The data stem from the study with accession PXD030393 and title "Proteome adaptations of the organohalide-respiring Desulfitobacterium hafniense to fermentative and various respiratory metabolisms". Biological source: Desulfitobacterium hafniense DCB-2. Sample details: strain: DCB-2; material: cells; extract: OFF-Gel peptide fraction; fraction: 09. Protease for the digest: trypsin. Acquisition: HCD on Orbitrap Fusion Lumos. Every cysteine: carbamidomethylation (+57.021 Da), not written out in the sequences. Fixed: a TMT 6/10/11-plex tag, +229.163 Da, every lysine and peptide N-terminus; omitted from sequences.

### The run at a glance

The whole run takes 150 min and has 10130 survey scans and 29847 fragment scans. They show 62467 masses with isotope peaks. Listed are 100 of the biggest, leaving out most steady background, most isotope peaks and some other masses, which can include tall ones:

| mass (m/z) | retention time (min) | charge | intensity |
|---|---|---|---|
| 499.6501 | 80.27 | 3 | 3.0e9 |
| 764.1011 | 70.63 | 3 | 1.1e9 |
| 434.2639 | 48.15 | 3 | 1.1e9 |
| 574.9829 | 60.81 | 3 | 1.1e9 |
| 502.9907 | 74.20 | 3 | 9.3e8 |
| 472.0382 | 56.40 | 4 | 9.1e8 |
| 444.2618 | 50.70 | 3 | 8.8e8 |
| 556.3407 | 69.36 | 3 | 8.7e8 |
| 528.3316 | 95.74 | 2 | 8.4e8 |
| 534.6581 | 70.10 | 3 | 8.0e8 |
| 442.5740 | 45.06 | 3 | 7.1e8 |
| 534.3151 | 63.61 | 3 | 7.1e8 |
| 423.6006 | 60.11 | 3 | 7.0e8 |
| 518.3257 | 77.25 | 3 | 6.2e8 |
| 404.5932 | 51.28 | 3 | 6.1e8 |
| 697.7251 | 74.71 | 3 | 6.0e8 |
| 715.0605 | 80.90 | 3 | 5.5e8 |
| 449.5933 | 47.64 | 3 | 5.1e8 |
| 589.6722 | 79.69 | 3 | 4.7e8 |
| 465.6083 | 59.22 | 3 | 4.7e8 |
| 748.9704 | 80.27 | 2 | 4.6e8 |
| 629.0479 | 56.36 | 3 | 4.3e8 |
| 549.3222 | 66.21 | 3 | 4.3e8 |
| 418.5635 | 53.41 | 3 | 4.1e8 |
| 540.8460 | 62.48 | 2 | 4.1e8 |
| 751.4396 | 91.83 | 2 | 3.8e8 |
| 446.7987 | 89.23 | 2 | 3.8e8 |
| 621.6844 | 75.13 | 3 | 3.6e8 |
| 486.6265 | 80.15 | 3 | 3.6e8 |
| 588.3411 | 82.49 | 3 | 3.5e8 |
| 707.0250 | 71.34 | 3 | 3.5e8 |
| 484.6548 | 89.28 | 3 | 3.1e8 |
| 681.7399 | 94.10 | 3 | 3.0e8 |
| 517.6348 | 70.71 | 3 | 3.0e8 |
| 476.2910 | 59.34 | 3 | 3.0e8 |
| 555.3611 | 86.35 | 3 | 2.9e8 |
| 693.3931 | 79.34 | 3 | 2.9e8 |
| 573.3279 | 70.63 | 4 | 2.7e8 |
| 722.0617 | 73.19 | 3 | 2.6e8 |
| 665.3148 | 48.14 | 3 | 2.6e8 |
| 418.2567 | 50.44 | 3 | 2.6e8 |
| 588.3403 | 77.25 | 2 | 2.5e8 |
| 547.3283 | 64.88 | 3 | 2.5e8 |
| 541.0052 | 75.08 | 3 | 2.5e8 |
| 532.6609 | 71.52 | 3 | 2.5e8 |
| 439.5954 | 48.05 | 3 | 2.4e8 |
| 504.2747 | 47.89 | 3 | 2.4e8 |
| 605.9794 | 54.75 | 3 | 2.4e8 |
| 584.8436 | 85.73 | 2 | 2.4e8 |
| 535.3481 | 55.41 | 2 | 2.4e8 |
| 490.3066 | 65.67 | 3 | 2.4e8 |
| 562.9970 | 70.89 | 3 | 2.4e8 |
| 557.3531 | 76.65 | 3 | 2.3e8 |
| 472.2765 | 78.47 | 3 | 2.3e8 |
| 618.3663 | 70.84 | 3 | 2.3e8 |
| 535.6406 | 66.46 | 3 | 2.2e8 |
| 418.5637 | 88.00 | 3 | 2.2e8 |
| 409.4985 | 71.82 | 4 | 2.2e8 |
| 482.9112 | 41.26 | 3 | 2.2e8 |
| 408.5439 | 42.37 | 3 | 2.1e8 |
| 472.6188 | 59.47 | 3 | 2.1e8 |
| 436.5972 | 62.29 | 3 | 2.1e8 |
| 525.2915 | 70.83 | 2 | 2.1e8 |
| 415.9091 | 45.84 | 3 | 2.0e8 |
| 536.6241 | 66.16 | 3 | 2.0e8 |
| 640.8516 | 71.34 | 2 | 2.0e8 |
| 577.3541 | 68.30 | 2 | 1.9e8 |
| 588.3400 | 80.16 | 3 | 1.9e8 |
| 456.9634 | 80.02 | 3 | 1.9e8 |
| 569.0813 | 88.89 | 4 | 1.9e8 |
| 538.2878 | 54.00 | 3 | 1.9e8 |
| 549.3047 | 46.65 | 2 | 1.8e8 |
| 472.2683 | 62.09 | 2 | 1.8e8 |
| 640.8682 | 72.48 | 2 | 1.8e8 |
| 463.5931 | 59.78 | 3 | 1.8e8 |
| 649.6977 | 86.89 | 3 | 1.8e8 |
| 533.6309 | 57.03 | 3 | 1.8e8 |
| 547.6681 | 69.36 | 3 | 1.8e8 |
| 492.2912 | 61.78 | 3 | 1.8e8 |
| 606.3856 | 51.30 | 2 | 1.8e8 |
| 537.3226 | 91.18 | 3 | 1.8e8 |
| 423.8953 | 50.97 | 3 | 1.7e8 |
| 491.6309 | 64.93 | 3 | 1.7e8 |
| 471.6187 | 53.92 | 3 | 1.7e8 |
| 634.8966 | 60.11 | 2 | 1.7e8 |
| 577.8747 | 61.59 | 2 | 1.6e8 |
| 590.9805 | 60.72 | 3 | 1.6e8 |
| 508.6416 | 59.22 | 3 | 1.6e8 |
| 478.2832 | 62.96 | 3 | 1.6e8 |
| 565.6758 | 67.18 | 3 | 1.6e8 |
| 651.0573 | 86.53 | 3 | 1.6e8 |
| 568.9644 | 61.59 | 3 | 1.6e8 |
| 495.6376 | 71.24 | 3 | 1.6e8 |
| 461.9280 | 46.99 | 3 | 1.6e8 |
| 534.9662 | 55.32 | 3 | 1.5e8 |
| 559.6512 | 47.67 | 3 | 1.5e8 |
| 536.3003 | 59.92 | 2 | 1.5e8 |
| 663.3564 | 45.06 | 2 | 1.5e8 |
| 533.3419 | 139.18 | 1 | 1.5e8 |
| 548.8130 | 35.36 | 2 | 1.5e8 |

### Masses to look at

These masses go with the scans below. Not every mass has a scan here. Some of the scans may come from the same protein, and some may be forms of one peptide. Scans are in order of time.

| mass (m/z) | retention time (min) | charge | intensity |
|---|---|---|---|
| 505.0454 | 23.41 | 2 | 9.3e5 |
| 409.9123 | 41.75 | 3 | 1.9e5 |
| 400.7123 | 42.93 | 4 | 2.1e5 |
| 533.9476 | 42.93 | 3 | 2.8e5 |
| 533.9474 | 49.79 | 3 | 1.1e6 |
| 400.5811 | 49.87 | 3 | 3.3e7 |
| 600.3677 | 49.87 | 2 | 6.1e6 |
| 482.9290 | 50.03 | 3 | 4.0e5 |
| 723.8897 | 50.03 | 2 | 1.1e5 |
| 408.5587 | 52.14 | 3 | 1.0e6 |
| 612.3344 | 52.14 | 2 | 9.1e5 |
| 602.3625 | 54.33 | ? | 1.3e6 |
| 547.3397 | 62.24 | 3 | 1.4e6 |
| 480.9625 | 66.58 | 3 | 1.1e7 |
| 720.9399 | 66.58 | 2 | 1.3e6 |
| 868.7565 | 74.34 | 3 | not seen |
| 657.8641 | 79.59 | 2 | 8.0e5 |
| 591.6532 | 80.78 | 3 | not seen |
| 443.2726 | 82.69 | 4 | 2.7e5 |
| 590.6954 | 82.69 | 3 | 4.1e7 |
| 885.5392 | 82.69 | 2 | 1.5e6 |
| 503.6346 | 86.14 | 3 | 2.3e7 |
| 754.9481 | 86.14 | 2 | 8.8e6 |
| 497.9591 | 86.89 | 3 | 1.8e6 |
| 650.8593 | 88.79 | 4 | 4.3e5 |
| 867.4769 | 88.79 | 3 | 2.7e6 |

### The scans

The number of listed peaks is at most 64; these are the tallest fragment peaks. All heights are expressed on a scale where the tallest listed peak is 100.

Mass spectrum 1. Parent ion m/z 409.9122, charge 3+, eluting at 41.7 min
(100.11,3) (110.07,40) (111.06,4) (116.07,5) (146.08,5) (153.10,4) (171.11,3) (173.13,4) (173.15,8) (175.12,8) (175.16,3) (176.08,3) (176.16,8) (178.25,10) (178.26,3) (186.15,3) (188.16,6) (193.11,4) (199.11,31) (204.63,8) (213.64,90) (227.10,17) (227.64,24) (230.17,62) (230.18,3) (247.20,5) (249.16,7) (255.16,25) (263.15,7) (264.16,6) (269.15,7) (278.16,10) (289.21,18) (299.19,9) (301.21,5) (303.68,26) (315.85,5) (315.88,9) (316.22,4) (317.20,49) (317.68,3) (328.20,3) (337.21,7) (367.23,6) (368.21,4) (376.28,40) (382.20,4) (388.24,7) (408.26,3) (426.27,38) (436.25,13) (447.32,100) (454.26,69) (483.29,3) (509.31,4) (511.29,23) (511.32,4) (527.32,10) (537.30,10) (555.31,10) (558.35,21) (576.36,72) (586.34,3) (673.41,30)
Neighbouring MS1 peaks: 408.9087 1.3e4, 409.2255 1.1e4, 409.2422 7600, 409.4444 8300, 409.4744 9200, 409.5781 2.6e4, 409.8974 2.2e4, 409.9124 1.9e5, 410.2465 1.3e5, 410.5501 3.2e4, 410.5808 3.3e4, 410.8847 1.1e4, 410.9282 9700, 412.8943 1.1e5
Ranked matches:
1. SHTPEAK: 0.99
Fragment assignments: 110.07: H immonium | 171.11: internal TP-CO | 199.11: internal TP | 227.10: internal PE | 227.64: b2++ | 230.17: whole tag | 269.15: b3-H2O++ | 278.16: b3++ | 289.21: a1 | 317.20: b1 | 317.68: b4-H2O++ | 328.20: y4-H2O++ | 337.21: y4++ | 376.28: y1 | 382.20: b5-H2O++ | 426.27: a2 | 436.25: b2-H2O | 447.32: y2 | 454.26: b2 | 527.32: a3 | 537.30: b3-H2O | 555.31: b3 | 558.35: y3-H2O | 576.36: y3 | 673.41: y4

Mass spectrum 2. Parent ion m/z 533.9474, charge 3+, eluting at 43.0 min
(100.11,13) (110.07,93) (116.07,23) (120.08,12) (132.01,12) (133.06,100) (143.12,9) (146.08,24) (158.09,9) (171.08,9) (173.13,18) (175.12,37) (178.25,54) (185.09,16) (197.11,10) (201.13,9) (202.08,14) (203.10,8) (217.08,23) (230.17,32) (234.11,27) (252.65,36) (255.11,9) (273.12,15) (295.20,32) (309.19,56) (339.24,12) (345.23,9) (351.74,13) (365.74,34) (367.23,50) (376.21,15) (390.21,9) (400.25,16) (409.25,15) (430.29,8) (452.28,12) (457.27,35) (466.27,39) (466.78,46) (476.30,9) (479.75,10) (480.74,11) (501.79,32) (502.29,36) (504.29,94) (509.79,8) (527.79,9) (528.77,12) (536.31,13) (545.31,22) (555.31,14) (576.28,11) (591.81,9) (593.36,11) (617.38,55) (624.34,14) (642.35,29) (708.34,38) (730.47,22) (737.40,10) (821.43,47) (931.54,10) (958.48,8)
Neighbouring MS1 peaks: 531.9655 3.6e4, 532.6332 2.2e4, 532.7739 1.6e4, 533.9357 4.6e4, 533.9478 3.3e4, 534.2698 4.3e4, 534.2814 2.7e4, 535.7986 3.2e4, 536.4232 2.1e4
Ranked matches:
1. HSTSHLM[Dioxidation]AEAVR: 0.90
Fragment assignments: 110.07: H immonium | 158.09: y1-NH3 | 175.12: y1 | 230.17: whole tag | 339.24: a1 | 345.23: y3 | 367.23: b1 | 390.21: b5++ | 479.75: y8++ | 545.31: y5 | 555.31: b3 | 624.34: b4-H2O | 642.35: b4 | 708.34: y6 | 821.43: y7 | 958.48: y8

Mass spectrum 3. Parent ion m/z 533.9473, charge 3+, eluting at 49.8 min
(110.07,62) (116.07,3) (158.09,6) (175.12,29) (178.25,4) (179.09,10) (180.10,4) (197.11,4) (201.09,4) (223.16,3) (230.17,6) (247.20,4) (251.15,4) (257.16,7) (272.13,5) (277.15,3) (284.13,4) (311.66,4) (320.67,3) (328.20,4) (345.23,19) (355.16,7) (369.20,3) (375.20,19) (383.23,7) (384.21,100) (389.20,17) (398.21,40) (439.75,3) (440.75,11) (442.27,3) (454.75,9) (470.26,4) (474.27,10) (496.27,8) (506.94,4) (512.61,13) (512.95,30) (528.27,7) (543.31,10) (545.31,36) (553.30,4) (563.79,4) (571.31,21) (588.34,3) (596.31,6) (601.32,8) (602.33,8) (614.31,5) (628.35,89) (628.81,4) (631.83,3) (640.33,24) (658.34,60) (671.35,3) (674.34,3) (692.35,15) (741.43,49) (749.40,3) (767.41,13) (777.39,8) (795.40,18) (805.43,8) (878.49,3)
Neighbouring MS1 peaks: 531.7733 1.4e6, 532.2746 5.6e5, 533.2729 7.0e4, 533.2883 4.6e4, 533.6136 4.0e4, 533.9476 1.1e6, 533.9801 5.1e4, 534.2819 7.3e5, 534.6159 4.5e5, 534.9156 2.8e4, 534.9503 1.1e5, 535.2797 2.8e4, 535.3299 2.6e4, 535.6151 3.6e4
Same precursor as scan 2, but 7 min later. A modification may sit on another residue here, which would move the fragments between the two sites. Recurring here: scan 2's y1, y3 and y5.
Ranked matches:
1. H[Oxidation]STSHLM[Oxidation]AEAVR: 0.90
Fragment assignments: 110.07: H immonium | 158.09: y1-NH3 | 175.12: y1 | 201.09: internal AE | 223.16: internal HL-CO | 230.17: whole tag | 251.15: internal HL | 257.16: y2-NH3 | 272.13: internal AEA | 277.15: b3-H2O++ | 320.67: b4-H2O++ | 328.20: y3-NH3 | 345.23: y3 | 383.23: b1 | 389.20: b5-H2O++ | 398.21: b5++ | 442.27: a2 | 454.75: b6++ | 470.26: b2 | 474.27: y4 | 512.61: prec-CH4SO+++ | 528.27: b7++ | 543.31: a3 | 545.31: y5 | 553.30: b3-H2O | 563.79: b8++ | 571.31: b3 | 628.35: y6-CH4SO | 640.33: b4-H2O | 658.34: b4 | 674.34: y6-H2O | 692.35: y6 | 741.43: y7-CH4SO | 767.41: a5 | 777.39: b5-H2O | 795.40: b5 | 805.43: y7 | 878.49: y8-CH4SO

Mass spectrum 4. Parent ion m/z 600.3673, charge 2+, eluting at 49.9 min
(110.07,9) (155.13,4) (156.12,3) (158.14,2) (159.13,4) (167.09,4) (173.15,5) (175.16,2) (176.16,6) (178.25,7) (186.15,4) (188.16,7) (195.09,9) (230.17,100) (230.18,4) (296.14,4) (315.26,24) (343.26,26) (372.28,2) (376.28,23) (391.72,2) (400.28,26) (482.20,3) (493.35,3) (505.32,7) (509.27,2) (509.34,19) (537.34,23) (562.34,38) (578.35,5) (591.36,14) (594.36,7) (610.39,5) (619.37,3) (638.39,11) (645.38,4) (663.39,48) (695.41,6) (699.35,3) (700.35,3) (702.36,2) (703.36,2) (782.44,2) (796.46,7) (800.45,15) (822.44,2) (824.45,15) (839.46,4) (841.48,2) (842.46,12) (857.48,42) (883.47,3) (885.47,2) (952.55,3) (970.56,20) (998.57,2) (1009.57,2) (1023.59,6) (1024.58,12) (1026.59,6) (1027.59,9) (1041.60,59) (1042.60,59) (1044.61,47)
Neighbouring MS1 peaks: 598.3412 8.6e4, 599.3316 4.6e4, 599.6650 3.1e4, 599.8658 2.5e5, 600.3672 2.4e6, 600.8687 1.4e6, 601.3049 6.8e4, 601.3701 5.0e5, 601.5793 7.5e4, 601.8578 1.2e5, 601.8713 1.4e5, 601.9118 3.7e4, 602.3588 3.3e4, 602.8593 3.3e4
Ranked matches:
1. LGHTGEK: 0.99
Fragment assignments: 110.07: H immonium | 167.09: internal GH-CO | 195.09: internal GH | 230.17: whole tag | 296.14: internal GHT | 315.26: a1 | 343.26: b1 | 372.28: a2 | 376.28: y1 | 391.72: y5-H2O++ | 400.28: b2 | 505.32: y2 | 509.34: a3 | 537.34: b3 | 562.34: y3 | 591.36: prec-H2O++ | 610.39: a4 | 638.39: b4 | 645.38: y4-H2O | 663.39: y4 | 695.41: b5 | 782.44: y5-H2O | 796.46: a6 | 800.45: y5 | 824.45: b6 | 839.46: y6-H2O | 857.48: y6

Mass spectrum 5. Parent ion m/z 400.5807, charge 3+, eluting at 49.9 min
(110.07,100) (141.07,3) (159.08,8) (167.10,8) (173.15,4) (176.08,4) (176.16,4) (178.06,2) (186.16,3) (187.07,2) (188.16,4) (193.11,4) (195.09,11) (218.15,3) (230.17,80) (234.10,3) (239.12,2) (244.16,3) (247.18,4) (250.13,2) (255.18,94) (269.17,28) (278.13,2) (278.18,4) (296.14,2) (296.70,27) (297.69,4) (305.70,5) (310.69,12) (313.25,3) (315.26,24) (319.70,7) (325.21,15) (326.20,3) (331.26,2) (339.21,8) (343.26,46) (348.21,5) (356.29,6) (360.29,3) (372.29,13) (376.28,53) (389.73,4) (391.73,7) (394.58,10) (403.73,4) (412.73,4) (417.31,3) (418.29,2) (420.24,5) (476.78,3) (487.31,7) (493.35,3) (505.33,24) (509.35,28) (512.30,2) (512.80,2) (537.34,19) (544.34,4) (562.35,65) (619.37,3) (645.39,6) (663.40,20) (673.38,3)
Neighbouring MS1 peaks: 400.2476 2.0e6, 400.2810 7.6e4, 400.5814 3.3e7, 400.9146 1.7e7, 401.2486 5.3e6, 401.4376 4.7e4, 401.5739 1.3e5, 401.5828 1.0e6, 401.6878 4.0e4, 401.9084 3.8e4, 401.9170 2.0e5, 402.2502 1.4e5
The same neutral mass as scan 4, in a different charge state and at about the same time. Recurring here: that scan's b1, b3, y1, y2, y3 and y4.
Ranked matches:
1. LGHTGEK: 0.98
Fragment assignments: 110.07: H immonium | 141.07: internal TG-H2O | 159.08: internal TG | 167.10: internal GH-CO | 187.07: internal GE | 195.09: internal GH | 230.17: whole tag | 239.12: internal HT | 244.16: y2-H2O++ | 269.17: b3++ | 278.13: internal GHT-H2O | 296.14: internal GHT | 310.69: b4-H2O++ | 315.26: a1 | 319.70: b4++ | 339.21: b5-H2O++ | 343.26: b1 | 348.21: b5++ | 372.29: a2 | 376.28: y1 | 391.73: y5-H2O++ | 394.58: prec-H2O+++ | 403.73: b6-H2O++ | 412.73: b6++ | 420.24: y6-H2O++ | 487.31: y2-H2O | 505.33: y2 | 509.35: a3 | 537.34: b3 | 544.34: y3-H2O | 562.35: y3 | 645.39: y4-H2O | 663.40: y4

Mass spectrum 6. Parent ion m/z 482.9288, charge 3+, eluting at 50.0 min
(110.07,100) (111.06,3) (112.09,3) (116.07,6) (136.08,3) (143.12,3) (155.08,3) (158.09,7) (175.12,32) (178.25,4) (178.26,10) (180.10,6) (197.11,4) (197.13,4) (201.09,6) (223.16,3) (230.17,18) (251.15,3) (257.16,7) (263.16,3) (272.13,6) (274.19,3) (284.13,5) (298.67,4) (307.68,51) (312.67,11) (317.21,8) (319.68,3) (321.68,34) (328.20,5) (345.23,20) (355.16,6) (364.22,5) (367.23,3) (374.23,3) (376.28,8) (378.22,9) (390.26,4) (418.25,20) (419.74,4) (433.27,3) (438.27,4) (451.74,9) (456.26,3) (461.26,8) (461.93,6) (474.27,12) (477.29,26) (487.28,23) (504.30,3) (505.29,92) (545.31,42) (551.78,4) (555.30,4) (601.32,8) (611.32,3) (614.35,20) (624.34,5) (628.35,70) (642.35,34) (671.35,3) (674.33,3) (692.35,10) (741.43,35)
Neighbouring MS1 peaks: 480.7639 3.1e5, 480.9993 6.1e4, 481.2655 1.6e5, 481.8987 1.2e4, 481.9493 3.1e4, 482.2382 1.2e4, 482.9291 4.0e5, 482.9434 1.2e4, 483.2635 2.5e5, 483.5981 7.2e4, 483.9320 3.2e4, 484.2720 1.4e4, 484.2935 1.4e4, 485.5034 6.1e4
Against scan 3, this peptide measures about 153.06 Da lighter. Recurring here: that scan's y1, y3, y4, y5 and y6. Shifted by that mass, divided by the ion's charge: that scan's b2 to 317.21 (b1 here), b3 to 418.25 (b2 here), b4 to 505.29 (b3 here), b5 to 642.35 (b4 here), b5++ to 321.68 (b4++ here).
Ranked matches:
1. STSHLM[Oxidation]AEAVR: 0.99
Fragment assignments: 110.07: H immonium | 112.09: R-NH3 immonium | 158.09: y1-NH3 | 175.12: y1 | 201.09: internal AE | 223.16: internal HL-CO | 230.17: whole tag | 251.15: internal HL | 257.16: y2-NH3 | 272.13: internal AEA | 274.19: y2 | 312.67: b4-H2O++ | 317.21: b1 | 321.68: b4++ | 328.20: y3-NH3 | 345.23: y3 | 378.22: b5++ | 390.26: a2 | 418.25: b2 | 451.74: b6++ | 456.26: y4-H2O | 474.27: y4 | 477.29: a3 | 487.28: b3-H2O | 505.29: b3 | 545.31: y5 | 551.78: b8++ | 614.35: a4 | 624.34: b4-H2O | 628.35: y6-CH4SO | 642.35: b4 | 674.33: y6-H2O | 692.35: y6 | 741.43: y7-CH4SO

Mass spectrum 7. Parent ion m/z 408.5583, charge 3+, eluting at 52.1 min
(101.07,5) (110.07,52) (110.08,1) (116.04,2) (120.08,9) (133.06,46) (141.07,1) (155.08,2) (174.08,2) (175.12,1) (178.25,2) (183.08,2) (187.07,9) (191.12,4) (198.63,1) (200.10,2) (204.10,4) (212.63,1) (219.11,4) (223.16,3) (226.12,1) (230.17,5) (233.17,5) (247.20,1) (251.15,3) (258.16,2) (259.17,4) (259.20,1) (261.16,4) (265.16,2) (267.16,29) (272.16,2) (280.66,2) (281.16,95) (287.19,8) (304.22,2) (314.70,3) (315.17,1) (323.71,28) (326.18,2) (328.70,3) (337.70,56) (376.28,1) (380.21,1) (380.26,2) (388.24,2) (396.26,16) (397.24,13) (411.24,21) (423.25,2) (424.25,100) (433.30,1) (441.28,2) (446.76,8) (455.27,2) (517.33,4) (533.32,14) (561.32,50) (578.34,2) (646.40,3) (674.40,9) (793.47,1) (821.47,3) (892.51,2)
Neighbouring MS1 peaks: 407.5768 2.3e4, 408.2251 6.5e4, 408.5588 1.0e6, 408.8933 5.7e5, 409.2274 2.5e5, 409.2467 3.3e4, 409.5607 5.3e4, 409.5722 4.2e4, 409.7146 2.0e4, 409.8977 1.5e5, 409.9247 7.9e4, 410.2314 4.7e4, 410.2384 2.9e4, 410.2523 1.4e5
Ranked matches:
1. GHHLFAQAN: 0.99
Fragment assignments: 101.07: Q immonium | 110.07: H immonium | 116.04: y1-NH3 | 120.08: F immonium | 133.06: y1 | 187.07: y2-NH3 | 191.12: internal FA-CO | 200.10: internal AQ | 204.10: y2 | 212.63: b2++ | 219.11: internal FA | 223.16: internal HL-CO | 230.17: whole tag | 233.17: internal LF-CO | 251.15: internal HL | 259.20: a1 | 261.16: internal LF | 272.16: b3-H2O++ | 281.16: b3++ | 287.19: b1 | 328.70: b4-H2O++ | 337.70: b4++ | 396.26: a2 | 411.24: b5++ | 424.25: b2 | 446.76: b6++ | 533.32: a3 | 561.32: b3 | 646.40: a4 | 674.40: b4 | 793.47: a5 | 821.47: b5 | 892.51: b6

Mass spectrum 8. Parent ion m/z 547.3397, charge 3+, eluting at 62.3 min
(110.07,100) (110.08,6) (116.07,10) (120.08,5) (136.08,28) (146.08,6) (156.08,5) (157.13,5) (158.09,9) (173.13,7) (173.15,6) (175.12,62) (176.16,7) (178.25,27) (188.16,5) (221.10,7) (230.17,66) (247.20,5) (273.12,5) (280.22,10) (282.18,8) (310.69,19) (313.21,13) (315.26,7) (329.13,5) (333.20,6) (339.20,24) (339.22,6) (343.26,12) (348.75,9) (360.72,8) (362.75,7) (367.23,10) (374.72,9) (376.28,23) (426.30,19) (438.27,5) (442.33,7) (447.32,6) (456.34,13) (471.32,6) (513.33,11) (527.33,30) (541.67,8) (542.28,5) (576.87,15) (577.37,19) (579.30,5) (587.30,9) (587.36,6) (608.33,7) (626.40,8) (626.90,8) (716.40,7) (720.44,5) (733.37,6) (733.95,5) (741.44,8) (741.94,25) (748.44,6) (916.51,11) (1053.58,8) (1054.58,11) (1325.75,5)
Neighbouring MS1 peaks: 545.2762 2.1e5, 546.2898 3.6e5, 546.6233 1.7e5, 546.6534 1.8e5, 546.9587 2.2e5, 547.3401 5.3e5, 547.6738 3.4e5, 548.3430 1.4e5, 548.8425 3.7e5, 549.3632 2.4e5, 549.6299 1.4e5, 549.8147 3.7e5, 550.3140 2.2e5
Ranked matches:
1. KHSIEVVVDR: 0.99
Fragment assignments: 110.07: H immonium | 158.09: y1-NH3 | 175.12: y1 | 230.17: whole tag | 273.12: y2-NH3 | 362.75: b2++ | 527.33: b5++ | 576.87: b6++ | 577.37: b6++ 13C | 587.36: y5 | 626.40: b7++ | 626.90: b7++ 13C | 716.40: y6 | 916.51: y8 | 1053.58: y9

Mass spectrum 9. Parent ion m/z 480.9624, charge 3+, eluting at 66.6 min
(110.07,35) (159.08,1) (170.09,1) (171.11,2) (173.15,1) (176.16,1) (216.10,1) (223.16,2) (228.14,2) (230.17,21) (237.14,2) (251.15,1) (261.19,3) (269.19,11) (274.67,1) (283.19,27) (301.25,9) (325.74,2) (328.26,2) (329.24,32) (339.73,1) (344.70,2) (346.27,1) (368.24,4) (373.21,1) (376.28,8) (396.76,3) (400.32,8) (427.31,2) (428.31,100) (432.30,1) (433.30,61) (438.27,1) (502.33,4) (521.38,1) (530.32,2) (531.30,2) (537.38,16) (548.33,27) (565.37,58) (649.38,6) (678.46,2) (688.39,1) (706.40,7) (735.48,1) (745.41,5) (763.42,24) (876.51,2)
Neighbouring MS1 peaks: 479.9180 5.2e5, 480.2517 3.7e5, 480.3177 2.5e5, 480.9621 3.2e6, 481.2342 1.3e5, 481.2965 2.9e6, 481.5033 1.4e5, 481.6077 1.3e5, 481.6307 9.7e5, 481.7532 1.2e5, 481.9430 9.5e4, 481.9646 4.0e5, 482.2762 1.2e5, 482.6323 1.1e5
Ranked matches:
1. VVHIGGTN[Deamidated]GK: 0.99
Fragment assignments: 110.07: H immonium | 159.08: internal GT | 171.11: internal IG | 216.10: internal GGT | 223.16: internal HI-CO | 228.14: internal IGG | 230.17: whole tag | 237.14: internal VH | 251.15: internal HI | 274.67: y3++ | 283.19: b3++ | 301.25: a1 | 329.24: b1 | 339.73: b4++ | 344.70: y5-H2O++ | 368.24: b5++ | 373.21: y6-H2O++ | 376.28: y1 | 396.76: b6++ | 400.32: a2 | 428.31: b2 | 433.30: y2 | 438.27: b7-H2O++ | 530.32: y3-H2O | 531.30: y3-NH3 | 537.38: a3 | 548.33: y3 | 565.37: b3 | 649.38: y4 | 678.46: b4 | 688.39: y5-H2O | 706.40: y5 | 735.48: b5 | 745.41: y6-H2O | 763.42: y6 | 876.51: y7

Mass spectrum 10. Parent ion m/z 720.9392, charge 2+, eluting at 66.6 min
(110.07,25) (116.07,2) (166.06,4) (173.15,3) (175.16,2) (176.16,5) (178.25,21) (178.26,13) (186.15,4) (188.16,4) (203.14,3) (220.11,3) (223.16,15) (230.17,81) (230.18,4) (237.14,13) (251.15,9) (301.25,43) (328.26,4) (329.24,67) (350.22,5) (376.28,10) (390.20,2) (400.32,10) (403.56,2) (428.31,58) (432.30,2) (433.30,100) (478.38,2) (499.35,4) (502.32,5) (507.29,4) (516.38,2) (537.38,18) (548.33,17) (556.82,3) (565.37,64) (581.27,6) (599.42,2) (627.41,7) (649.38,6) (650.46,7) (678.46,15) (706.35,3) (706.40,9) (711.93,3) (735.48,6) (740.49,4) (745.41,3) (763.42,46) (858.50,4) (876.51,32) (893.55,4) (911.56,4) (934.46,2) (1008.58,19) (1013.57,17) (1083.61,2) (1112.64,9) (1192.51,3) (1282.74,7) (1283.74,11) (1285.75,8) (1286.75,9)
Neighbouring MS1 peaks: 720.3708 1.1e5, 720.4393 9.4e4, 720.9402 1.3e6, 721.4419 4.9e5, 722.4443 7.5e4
Same neutral mass as scan 9, at another charge and at about the same time. Shared peaks include that scan's b5, y1, y2, y3, y4, y5, y6 and y7.
Ranked matches:
1. VVHIGGTN[Deamidated]GK: 0.99
Fragment assignments: 110.07: H immonium | 223.16: internal HI-CO | 230.17: whole tag | 237.14: internal VH | 251.15: internal HI | 301.25: a1 | 329.24: b1 | 350.22: internal VHI | 376.28: y1 | 400.32: a2 | 428.31: b2 | 433.30: y2 | 507.29: y8++ | 537.38: a3 | 548.33: y3 | 556.82: y9++ | 565.37: b3 | 649.38: y4 | 650.46: a4 | 678.46: b4 | 706.40: y5 | 711.93: prec-H2O++ | 735.48: b5 | 745.41: y6-H2O | 763.42: y6 | 858.50: y7-H2O | 876.51: y7 | 893.55: b7 | 1008.58: b8 | 1013.57: y8 | 1112.64: y9

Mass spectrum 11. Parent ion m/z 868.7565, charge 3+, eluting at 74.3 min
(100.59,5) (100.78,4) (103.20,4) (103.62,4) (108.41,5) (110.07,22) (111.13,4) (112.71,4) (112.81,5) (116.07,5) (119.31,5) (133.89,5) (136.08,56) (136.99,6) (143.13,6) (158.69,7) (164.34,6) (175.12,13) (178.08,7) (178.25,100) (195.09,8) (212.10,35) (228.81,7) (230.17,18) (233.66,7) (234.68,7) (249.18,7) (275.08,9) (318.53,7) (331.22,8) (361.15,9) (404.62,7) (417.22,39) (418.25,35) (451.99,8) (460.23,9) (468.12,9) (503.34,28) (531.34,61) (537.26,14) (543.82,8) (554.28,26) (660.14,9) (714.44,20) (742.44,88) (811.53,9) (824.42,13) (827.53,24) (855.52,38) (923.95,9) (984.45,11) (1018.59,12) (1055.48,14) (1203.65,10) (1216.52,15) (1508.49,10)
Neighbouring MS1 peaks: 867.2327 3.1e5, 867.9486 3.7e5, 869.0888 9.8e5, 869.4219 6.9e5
Ranked matches:
1. TSLPNLYANGECACNGVHGANR: 0.99
Fragment assignments: 110.07: H immonium | 136.08: Y immonium | 175.12: y1 | 195.09: internal HG | 212.10: internal PN | 230.17: whole tag | 275.08: internal CN | 331.22: b1 | 417.22: y4 | 418.25: b2 | 503.34: a3 | 531.34: b3 | 537.26: y5-NH3 | 554.28: y5 | 714.44: a5 | 742.44: b5 | 824.42: y8 | 827.53: a6 | 855.52: b6 | 984.45: y9 | 1018.59: b7 | 1055.48: y10

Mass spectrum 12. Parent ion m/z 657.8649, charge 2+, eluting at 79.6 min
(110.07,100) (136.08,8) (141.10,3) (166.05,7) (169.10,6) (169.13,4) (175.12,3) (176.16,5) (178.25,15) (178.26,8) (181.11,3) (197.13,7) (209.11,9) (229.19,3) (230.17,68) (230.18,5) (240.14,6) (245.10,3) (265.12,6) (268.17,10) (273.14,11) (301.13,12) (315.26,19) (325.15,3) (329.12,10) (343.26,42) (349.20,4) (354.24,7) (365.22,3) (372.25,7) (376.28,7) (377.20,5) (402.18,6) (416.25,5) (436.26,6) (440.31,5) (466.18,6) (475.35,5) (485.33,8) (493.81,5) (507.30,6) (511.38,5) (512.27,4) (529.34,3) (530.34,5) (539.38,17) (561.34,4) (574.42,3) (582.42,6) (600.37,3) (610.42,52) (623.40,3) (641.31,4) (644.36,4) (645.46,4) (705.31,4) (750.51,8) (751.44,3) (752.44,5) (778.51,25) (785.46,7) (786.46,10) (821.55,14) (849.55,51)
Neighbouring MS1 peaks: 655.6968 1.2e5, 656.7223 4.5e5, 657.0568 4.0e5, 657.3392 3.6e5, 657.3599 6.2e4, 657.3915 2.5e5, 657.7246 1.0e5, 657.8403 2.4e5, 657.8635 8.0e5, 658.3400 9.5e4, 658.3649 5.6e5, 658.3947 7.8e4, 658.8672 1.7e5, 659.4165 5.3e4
Ranked matches:
1. LPVAPAAHYM[Oxidation]: 0.99
Fragment assignments: 110.07: H immonium | 136.08: Y immonium | 141.10: internal AP-CO | 166.05: y1 | 169.10: internal AP | 169.13: internal PV-CO | 181.11: internal AH-CO | 197.13: internal PV | 209.11: internal AH | 230.17: whole tag | 240.14: internal APA | 265.12: y2-CH4SO | 268.17: internal PVA | 273.14: internal HY-CO | 301.13: internal HY | 315.26: a1 | 329.12: y2 | 343.26: b1 | 365.22: internal PVAP | 377.20: internal PAAH | 402.18: y3-CH4SO | 436.26: internal PVAPA | 440.31: b2 | 466.18: y3 | 493.81: b8++ | 507.30: internal PVAPAA | 511.38: a3 | 539.38: b3 | 582.42: a4 | 610.42: b4 | 641.31: y6-CH4SO | 705.31: y6 | 750.51: a6 | 778.51: b6 | 821.55: a7 | 849.55: b7

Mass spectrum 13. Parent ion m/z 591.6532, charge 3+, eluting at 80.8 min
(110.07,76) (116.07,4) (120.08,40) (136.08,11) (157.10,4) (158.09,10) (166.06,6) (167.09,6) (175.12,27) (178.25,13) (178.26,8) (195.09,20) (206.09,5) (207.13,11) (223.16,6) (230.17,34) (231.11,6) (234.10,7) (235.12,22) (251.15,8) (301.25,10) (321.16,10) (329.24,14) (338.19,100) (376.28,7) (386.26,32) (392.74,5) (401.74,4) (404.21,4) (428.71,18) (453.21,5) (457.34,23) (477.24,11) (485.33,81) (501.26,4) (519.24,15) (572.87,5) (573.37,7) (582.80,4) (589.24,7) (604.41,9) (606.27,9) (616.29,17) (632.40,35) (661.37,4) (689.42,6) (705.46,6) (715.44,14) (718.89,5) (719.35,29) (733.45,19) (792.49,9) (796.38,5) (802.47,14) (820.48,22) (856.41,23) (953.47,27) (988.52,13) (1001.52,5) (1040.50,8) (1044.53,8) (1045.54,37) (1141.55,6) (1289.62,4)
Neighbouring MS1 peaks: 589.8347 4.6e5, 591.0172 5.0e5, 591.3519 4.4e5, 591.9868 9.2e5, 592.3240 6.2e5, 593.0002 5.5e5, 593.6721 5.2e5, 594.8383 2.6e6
Ranked matches:
1. VGVFTSPHLH[Oxidation]DYR: 0.90
Fragment assignments: 110.07: H immonium | 120.08: F immonium | 136.08: Y immonium | 157.10: internal GV | 158.09: y1-NH3 | 175.12: y1 | 207.13: internal PH-CO | 223.16: internal HL-CO | 230.17: whole tag | 235.12: internal PH | 251.15: internal HL | 301.25: a1 | 321.16: y2-NH3 | 329.24: b1 | 338.19: y2 | 386.26: b2 | 404.21: internal HLH[Oxidation] | 428.71: y6++ | 453.21: y3 | 457.34: a3 | 477.24: y7++ | 485.33: b3 | 501.26: internal PHLH[Oxidation] | 519.24: internal HLH[Oxidation]D | 589.24: y4-NH3 | 604.41: a4 | 606.27: y4 | 616.29: internal PHLH[Oxidation]D | 632.40: b4 | 705.46: a5 | 715.44: b5-H2O | 719.35: y5 | 733.45: b5 | 792.49: a6 | 802.47: b6-H2O | 820.48: b6 | 856.41: y6 | 953.47: y7 | 1040.50: y8 | 1141.55: y9

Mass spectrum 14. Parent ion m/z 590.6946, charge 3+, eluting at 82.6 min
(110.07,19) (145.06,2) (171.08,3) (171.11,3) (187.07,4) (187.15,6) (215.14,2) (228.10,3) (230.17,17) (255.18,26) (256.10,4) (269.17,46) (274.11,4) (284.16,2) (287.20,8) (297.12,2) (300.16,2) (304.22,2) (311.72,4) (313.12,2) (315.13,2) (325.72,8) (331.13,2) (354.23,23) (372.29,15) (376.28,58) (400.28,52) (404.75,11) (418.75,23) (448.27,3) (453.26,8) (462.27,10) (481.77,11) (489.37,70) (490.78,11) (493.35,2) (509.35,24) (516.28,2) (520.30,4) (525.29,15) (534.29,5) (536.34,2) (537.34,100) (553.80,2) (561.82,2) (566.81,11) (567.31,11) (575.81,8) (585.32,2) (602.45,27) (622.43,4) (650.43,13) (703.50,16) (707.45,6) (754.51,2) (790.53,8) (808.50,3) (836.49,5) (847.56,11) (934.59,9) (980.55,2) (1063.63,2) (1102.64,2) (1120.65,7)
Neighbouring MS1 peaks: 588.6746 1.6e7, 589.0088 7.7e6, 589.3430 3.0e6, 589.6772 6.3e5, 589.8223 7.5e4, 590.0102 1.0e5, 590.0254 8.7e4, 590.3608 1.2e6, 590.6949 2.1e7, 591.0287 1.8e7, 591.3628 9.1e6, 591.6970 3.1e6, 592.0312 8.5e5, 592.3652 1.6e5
Ranked matches:
1. GLHIGESGSTLLK: 0.99
Fragment assignments: 110.07: H immonium | 145.06: internal SG | 171.11: internal IG | 187.07: internal GE | 187.15: internal TL-CO | 215.14: internal TL | 230.17: whole tag | 256.10: internal GES-H2O | 269.17: b3++ | 274.11: internal GES | 287.20: b1 | 300.16: internal IGE | 325.72: b4++ | 331.13: internal GESG | 354.23: b5++ | 372.29: a2 | 376.28: y1 | 400.28: b2 | 418.75: b6++ | 453.26: b7-H2O++ | 462.27: b7++ | 481.77: b8-H2O++ | 489.37: y2 | 490.78: b8++ | 509.35: a3 | 525.29: b9-H2O++ | 534.29: b9++ | 537.34: b3 | 575.81: b10-H2O++ | 602.45: y3 | 622.43: a4 | 650.43: b4 | 703.50: y4 | 707.45: b5 | 790.53: y5 | 808.50: a6 | 836.49: b6 | 847.56: y6 | 934.59: y7 | 980.55: b8 | 1063.63: y8 | 1102.64: y9-H2O | 1120.65: y9

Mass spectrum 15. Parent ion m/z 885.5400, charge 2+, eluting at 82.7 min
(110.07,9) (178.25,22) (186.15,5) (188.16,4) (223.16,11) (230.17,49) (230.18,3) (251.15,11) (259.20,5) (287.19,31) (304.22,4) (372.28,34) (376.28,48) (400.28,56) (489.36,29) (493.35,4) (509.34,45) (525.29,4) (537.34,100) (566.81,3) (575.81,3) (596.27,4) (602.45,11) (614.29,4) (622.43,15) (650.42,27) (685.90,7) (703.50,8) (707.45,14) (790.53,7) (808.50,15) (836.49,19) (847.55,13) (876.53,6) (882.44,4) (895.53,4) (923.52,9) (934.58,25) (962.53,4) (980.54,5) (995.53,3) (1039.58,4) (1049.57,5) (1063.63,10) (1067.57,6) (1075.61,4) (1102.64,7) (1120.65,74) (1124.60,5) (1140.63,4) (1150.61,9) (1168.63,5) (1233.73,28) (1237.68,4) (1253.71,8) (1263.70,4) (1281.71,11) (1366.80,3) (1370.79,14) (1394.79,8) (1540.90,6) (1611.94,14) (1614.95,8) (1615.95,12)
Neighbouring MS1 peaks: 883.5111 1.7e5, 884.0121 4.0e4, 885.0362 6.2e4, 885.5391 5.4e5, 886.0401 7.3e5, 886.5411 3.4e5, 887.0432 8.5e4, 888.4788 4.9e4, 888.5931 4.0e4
The same neutral mass as scan 14, at another charge and at about the same time. Recurring here: scan 14's y2, y3, y4, y5, y6, y7, y8 and y9.
Ranked matches:
1. GLHIGESGSTLLK: 0.99
Fragment assignments: 110.07: H immonium | 223.16: internal LH-CO | 230.17: whole tag | 251.15: internal LH | 259.20: a1 | 287.19: b1 | 372.28: a2 | 376.28: y1 | 400.28: b2 | 489.36: y2 | 509.34: a3 | 525.29: b9-H2O++ | 537.34: b3 | 575.81: b10-H2O++ | 602.45: y3 | 622.43: a4 | 650.42: b4 | 685.90: y11++ | 703.50: y4 | 707.45: b5 | 790.53: y5 | 808.50: a6 | 836.49: b6 | 847.55: y6 | 876.53: prec-H2O++ | 895.53: a7 | 923.52: b7 | 934.58: y7 | 962.53: b8-H2O | 980.54: b8 | 1039.58: a9 | 1049.57: b9-H2O | 1063.63: y8 | 1067.57: b9 | 1102.64: y9-H2O | 1120.65: y9 | 1140.63: a10 | 1150.61: b10-H2O | 1168.63: b10 | 1233.73: y10 | 1253.71: a11 | 1263.70: b11-H2O | 1281.71: b11 | 1366.80: a12 | 1370.79: y11 | 1394.79: b12

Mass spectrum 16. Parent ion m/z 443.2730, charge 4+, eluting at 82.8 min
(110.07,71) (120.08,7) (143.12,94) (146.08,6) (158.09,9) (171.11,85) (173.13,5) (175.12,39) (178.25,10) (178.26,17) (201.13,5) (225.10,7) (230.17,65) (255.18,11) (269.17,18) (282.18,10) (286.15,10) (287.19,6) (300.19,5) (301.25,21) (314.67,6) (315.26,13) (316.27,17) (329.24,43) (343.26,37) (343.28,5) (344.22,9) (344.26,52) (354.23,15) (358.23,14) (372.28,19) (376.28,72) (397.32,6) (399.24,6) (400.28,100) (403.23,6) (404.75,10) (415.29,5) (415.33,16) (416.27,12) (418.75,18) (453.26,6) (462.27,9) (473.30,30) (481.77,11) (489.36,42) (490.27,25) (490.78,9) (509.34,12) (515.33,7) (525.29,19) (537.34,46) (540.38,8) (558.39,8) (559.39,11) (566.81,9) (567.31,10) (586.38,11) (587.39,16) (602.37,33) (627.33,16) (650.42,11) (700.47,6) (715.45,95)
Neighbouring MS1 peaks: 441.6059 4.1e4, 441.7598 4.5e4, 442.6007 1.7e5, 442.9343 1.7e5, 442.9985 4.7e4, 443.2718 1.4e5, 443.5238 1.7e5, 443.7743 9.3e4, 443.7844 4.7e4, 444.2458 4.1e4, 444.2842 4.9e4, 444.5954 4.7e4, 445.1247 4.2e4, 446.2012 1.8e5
The same neutral mass as scan 14, at another charge and at about the same time. Shared peaks include scan 14's b3++, b4, b5++, b6++, b7++, b8++, y1 and y2.
Ranked matches:
1. GLHIGESGSTLLK: 0.99
Fragment assignments: 110.07: H immonium | 230.17: whole tag | 269.17: b3++ | 287.19: b1 | 354.23: b5++ | 372.28: a2 | 376.28: y1 | 400.28: b2 | 418.75: b6++ | 453.26: b7-H2O++ | 462.27: b7++ | 481.77: b8-H2O++ | 489.36: y2 | 490.78: b8++ | 509.34: a3 | 525.29: b9-H2O++ | 537.34: b3 | 650.42: b4

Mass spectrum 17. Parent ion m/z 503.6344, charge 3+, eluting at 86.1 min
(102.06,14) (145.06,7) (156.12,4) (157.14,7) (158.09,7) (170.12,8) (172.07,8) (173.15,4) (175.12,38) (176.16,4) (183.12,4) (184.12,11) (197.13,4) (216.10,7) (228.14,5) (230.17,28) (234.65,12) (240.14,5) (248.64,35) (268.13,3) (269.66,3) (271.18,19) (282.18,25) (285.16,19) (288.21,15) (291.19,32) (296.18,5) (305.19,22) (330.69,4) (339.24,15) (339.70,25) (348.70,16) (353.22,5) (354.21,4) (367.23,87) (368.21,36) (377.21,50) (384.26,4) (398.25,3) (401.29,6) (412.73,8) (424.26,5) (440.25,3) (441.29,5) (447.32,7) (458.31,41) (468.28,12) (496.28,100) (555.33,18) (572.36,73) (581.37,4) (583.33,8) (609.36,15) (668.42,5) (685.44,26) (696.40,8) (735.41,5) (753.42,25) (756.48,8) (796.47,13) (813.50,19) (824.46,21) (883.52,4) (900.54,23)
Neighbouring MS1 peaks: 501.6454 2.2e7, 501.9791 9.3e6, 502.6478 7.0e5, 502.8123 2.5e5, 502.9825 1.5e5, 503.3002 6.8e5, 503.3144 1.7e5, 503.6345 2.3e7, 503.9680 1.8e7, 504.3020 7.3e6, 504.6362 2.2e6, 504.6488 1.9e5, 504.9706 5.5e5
Ranked matches:
1. HELSGALNGLLR: 0.99
Fragment assignments: 102.06: E immonium | 145.06: internal SG | 158.09: y1-NH3 | 172.07: internal NG | 175.12: y1 | 184.12: b1++ | 216.10: internal SGA | 228.14: internal LN | 230.17: whole tag | 248.64: b2++ | 271.18: y2-NH3 | 285.16: internal LNG | 288.21: y2 | 296.18: b3-H2O++ | 305.19: b3++ | 339.24: a1 | 339.70: b4-H2O++ | 348.70: b4++ | 367.23: b1 | 368.21: b5-H2O++ | 377.21: b5++ | 384.26: y3-NH3 | 398.25: internal LNGL | 401.29: y3 | 412.73: b6++ | 441.29: y4-NH3 | 458.31: y4 | 468.28: a2 | 496.28: b2 | 555.33: y5-NH3 | 572.36: y5 | 581.37: a3 | 609.36: b3 | 668.42: y6-NH3 | 685.44: y6 | 696.40: b4 | 735.41: b5-H2O | 753.42: b5 | 756.48: y7 | 796.47: a6 | 813.50: y8 | 824.46: b6 | 883.52: y9-NH3 | 900.54: y9

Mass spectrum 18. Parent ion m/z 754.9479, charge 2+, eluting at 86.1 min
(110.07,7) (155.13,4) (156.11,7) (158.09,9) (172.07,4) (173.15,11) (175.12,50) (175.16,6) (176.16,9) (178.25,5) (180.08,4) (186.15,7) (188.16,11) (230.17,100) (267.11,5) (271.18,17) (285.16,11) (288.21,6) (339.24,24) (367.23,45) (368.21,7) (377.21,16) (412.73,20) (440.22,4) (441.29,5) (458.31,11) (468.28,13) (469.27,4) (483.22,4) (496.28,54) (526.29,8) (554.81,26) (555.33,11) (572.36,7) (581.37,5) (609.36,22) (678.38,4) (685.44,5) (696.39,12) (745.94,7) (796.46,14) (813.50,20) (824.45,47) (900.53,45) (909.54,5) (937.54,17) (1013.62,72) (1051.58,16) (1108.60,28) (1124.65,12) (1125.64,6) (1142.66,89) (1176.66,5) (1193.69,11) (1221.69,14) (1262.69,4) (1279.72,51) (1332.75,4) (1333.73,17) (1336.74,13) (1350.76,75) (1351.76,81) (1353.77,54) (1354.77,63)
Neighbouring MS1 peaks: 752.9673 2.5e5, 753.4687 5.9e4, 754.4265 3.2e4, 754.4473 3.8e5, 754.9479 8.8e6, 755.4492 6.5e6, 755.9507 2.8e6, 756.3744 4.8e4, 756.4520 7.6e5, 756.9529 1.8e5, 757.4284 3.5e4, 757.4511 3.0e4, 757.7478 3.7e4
The same neutral mass as scan 17, in a different charge state and at about the same time. Shared peaks include scan 17's b6++, y1, y2, y4, y5, y6, y8 and y9.
Ranked matches:
1. HELSGALNGLLR: 0.99
Fragment assignments: 110.07: H immonium | 158.09: y1-NH3 | 172.07: internal NG | 175.12: y1 | 230.17: whole tag | 271.18: y2-NH3 | 285.16: internal LNG | 288.21: y2 | 339.24: a1 | 367.23: b1 | 412.73: b6++ | 441.29: y4-NH3 | 458.31: y4 | 468.28: a2 | 469.27: b7++ | 496.28: b2 | 526.29: b8++ | 554.81: b9++ | 555.33: y5-NH3 | 572.36: y5 | 581.37: a3 | 609.36: b3 | 678.38: b4-H2O | 685.44: y6 | 696.39: b4 | 745.94: prec-H2O++ | 796.46: a6 | 813.50: y8 | 824.45: b6 | 900.53: y9 | 909.54: a7 | 937.54: b7 | 1013.62: y10 | 1051.58: b8 | 1108.60: b9 | 1124.65: y11-H2O | 1125.64: y11-NH3 | 1142.66: y11 | 1193.69: a10 | 1221.69: b10

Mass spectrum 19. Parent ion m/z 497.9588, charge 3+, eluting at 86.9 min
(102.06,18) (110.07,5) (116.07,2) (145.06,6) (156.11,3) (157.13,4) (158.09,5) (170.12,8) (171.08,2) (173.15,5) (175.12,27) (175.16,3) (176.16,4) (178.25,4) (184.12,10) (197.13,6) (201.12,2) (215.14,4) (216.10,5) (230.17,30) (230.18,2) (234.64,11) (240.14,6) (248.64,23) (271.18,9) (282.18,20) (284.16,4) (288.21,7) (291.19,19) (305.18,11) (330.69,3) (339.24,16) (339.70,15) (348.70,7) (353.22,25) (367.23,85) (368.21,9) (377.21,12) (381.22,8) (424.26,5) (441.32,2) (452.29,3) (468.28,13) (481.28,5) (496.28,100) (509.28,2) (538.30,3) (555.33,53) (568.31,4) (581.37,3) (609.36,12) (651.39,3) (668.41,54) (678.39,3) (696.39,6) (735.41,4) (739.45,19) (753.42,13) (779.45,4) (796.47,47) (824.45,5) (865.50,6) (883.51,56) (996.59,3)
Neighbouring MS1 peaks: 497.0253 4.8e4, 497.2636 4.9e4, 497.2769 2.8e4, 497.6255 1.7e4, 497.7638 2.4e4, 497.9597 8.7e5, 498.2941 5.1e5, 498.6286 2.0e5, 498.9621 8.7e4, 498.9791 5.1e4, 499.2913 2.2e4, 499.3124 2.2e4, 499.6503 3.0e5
Relative to scan 18, the neutral mass is about 17.03 Da lighter. Recurring here: that scan's b1, b2, b3, b4, b6, y1 and y2. Moved by the same mass: that scan's y5 to 555.33, y6 to 668.41, y8 to 796.47, y9 to 883.51, y10 to 996.59.
Ranked matches:
1. HELSGALN[Ammonia-loss]GLLR: 0.50
Fragment assignments: 102.06: E immonium | 110.07: H immonium | 145.06: internal SG | 158.09: y1-NH3 | 175.12: y1 | 184.12: b1++ | 201.12: internal LS | 216.10: internal SGA | 230.17: whole tag | 248.64: b2++ | 271.18: y2-NH3 | 288.21: y2 | 305.18: b3++ | 339.24: a1 | 339.70: b4-H2O++ | 348.70: b4++ | 367.23: b1 | 368.21: b5-H2O++ | 377.21: b5++ | 381.22: internal LN[Ammonia-loss]GL | 468.28: a2 | 496.28: b2 | 538.30: y5-NH3 | 555.33: y5 | 581.37: a3 | 609.36: b3 | 651.39: y6-NH3 | 668.41: y6 | 678.39: b4-H2O | 696.39: b4 | 735.41: b5-H2O | 739.45: y7 | 753.42: b5 | 779.45: y8-NH3 | 796.47: y8 | 824.45: b6 | 865.50: y9-H2O | 883.51: y9 | 996.59: y10

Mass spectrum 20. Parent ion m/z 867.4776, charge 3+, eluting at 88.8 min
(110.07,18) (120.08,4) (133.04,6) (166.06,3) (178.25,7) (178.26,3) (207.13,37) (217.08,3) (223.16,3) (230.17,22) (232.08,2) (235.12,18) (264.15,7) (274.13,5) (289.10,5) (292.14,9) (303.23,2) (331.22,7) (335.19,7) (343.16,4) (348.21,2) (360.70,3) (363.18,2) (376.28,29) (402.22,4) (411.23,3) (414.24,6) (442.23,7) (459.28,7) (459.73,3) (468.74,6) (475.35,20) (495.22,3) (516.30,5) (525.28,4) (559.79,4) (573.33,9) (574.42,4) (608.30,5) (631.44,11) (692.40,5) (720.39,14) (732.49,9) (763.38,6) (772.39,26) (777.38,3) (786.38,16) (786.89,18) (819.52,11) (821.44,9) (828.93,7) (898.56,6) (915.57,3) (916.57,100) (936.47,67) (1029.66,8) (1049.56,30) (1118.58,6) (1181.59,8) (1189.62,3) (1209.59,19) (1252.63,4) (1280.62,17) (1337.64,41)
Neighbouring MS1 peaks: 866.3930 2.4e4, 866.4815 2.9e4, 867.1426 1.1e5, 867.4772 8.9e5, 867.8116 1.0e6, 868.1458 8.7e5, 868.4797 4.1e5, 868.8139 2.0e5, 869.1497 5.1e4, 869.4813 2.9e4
Ranked matches:
1. TQGGFTDLCAGPHIPSTGVVK: 0.99
Fragment assignments: 110.07: H immonium | 120.08: F immonium | 133.04: C(cam) immonium | 207.13: internal PH-CO | 217.08: internal TD | 230.17: whole tag | 232.08: internal CA | 235.12: internal PH | 289.10: internal CAG | 292.14: internal GPH | 303.23: a1 | 331.22: b1 | 343.16: internal PSTG | 348.21: internal PHI | 363.18: internal AGPH | 376.28: y1 | 442.23: internal PSTGV | 459.28: b2 | 475.35: y2 | 516.30: b3 | 573.33: b4 | 574.42: y3 | 631.44: y4 | 692.40: a5 | 720.39: b5 | 732.49: y5 | 777.38: b13-H2O++ | 786.38: b13++ | 786.89: b13++ 13C | 819.52: y6 | 821.44: b6 | 898.56: y7-H2O | 916.57: y7 | 936.47: b7 | 1029.66: y8 | 1049.56: b8 | 1181.59: a9 | 1209.59: b9 | 1252.63: a10 | 1280.62: b10 | 1337.64: b11

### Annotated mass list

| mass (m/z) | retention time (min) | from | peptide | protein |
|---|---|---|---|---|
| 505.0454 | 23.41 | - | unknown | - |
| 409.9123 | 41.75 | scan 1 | SHTPEAK | uvrA |
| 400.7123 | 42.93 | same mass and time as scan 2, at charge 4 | HSTSHLM[Dioxidation]AEAVR | thrS |
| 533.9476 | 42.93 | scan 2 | HSTSHLM[Dioxidation]AEAVR | thrS |
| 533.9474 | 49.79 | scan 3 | H[Oxidation]STSHLM[Oxidation]AEAVR | thrS |
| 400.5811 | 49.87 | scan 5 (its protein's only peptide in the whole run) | LGHTGEK | Pyruvate, phosphate dikinase (B8FUI7) (rests on one peptide) |
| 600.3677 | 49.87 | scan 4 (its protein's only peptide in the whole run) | LGHTGEK | Pyruvate, phosphate dikinase (B8FUI7) (rests on one peptide) |
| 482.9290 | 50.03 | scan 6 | STSHLM[Oxidation]AEAVR | thrS |
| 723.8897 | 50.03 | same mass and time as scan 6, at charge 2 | STSHLM[Oxidation]AEAVR | thrS |
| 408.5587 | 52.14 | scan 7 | GHHLFAQAN | Fatty acid biosynthesis transcriptional regulator (B8FRS8) |
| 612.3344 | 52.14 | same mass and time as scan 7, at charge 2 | GHHLFAQAN | Fatty acid biosynthesis transcriptional regulator (B8FRS8) |
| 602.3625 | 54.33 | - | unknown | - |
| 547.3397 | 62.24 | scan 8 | KHSIEVVVDR | uvrA |
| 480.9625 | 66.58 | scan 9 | VVHIGGTN[Deamidated]GK | tetrahydrofolate synthase (B8FVG3) |
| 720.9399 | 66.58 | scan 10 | VVHIGGTN[Deamidated]GK | tetrahydrofolate synthase (B8FVG3) |
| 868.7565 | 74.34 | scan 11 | TSLPNLYANGECACNGVHGANR | L-aspartate oxidase (B8FZE2) |
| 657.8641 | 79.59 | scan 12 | LPVAPAAHYM[Oxidation] | L-aspartate oxidase (B8FZE2) |
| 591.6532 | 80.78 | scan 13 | VGVFTSPHLH[Oxidation]DYR | tetrahydrofolate synthase (B8FVG3) |
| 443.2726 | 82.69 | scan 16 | GLHIGESGSTLLK | Fatty acid biosynthesis transcriptional regulator (B8FRS8) |
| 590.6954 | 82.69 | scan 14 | GLHIGESGSTLLK | Fatty acid biosynthesis transcriptional regulator (B8FRS8) |
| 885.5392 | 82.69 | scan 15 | GLHIGESGSTLLK | Fatty acid biosynthesis transcriptional regulator (B8FRS8) |
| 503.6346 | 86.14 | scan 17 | HELSGALNGLLR | thrS |
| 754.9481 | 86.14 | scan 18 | HELSGALNGLLR | thrS |
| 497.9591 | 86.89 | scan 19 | HELSGALN[Ammonia-loss]GLLR (uncertain) | thrS, if the peptide is right |
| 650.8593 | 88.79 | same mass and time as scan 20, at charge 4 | TQGGFTDLCAGPHIPSTGVVK | thrS |
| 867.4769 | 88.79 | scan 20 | TQGGFTDLCAGPHIPSTGVVK | thrS |

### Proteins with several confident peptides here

- Scans 1 and 8: 2 peptides of UvrABC system protein A (uvrA, B8FYX7). These scans cover residues 199-208 and 715-721 of its 940 residues.
- Scans 2, 3, 6, 17, 18 and 20: 4 peptides of Threonine--tRNA ligase (thrS, B8FZH0). These scans cover residues 74-85, 174-194 and 364-375 of its 639 residues. Scan 19 may belong here too.
- Scans 7, 14, 15 and 16: 2 peptides of Fatty acid biosynthesis transcriptional regulator (Dhaf_3822, B8FRS8). These scans cover residues 80-92 and 107-115 of its 189 residues.
- Scans 9, 10 and 13: 2 peptides of tetrahydrofolate synthase (Dhaf_4360, B8FVG3). These scans cover residues 66-75 and 93-105 of its 459 residues.
- Scans 11 and 12: 2 peptides of L-aspartate oxidase (Dhaf_0157, B8FZE2). These scans cover residues 339-348 and 360-381 of its 541 residues.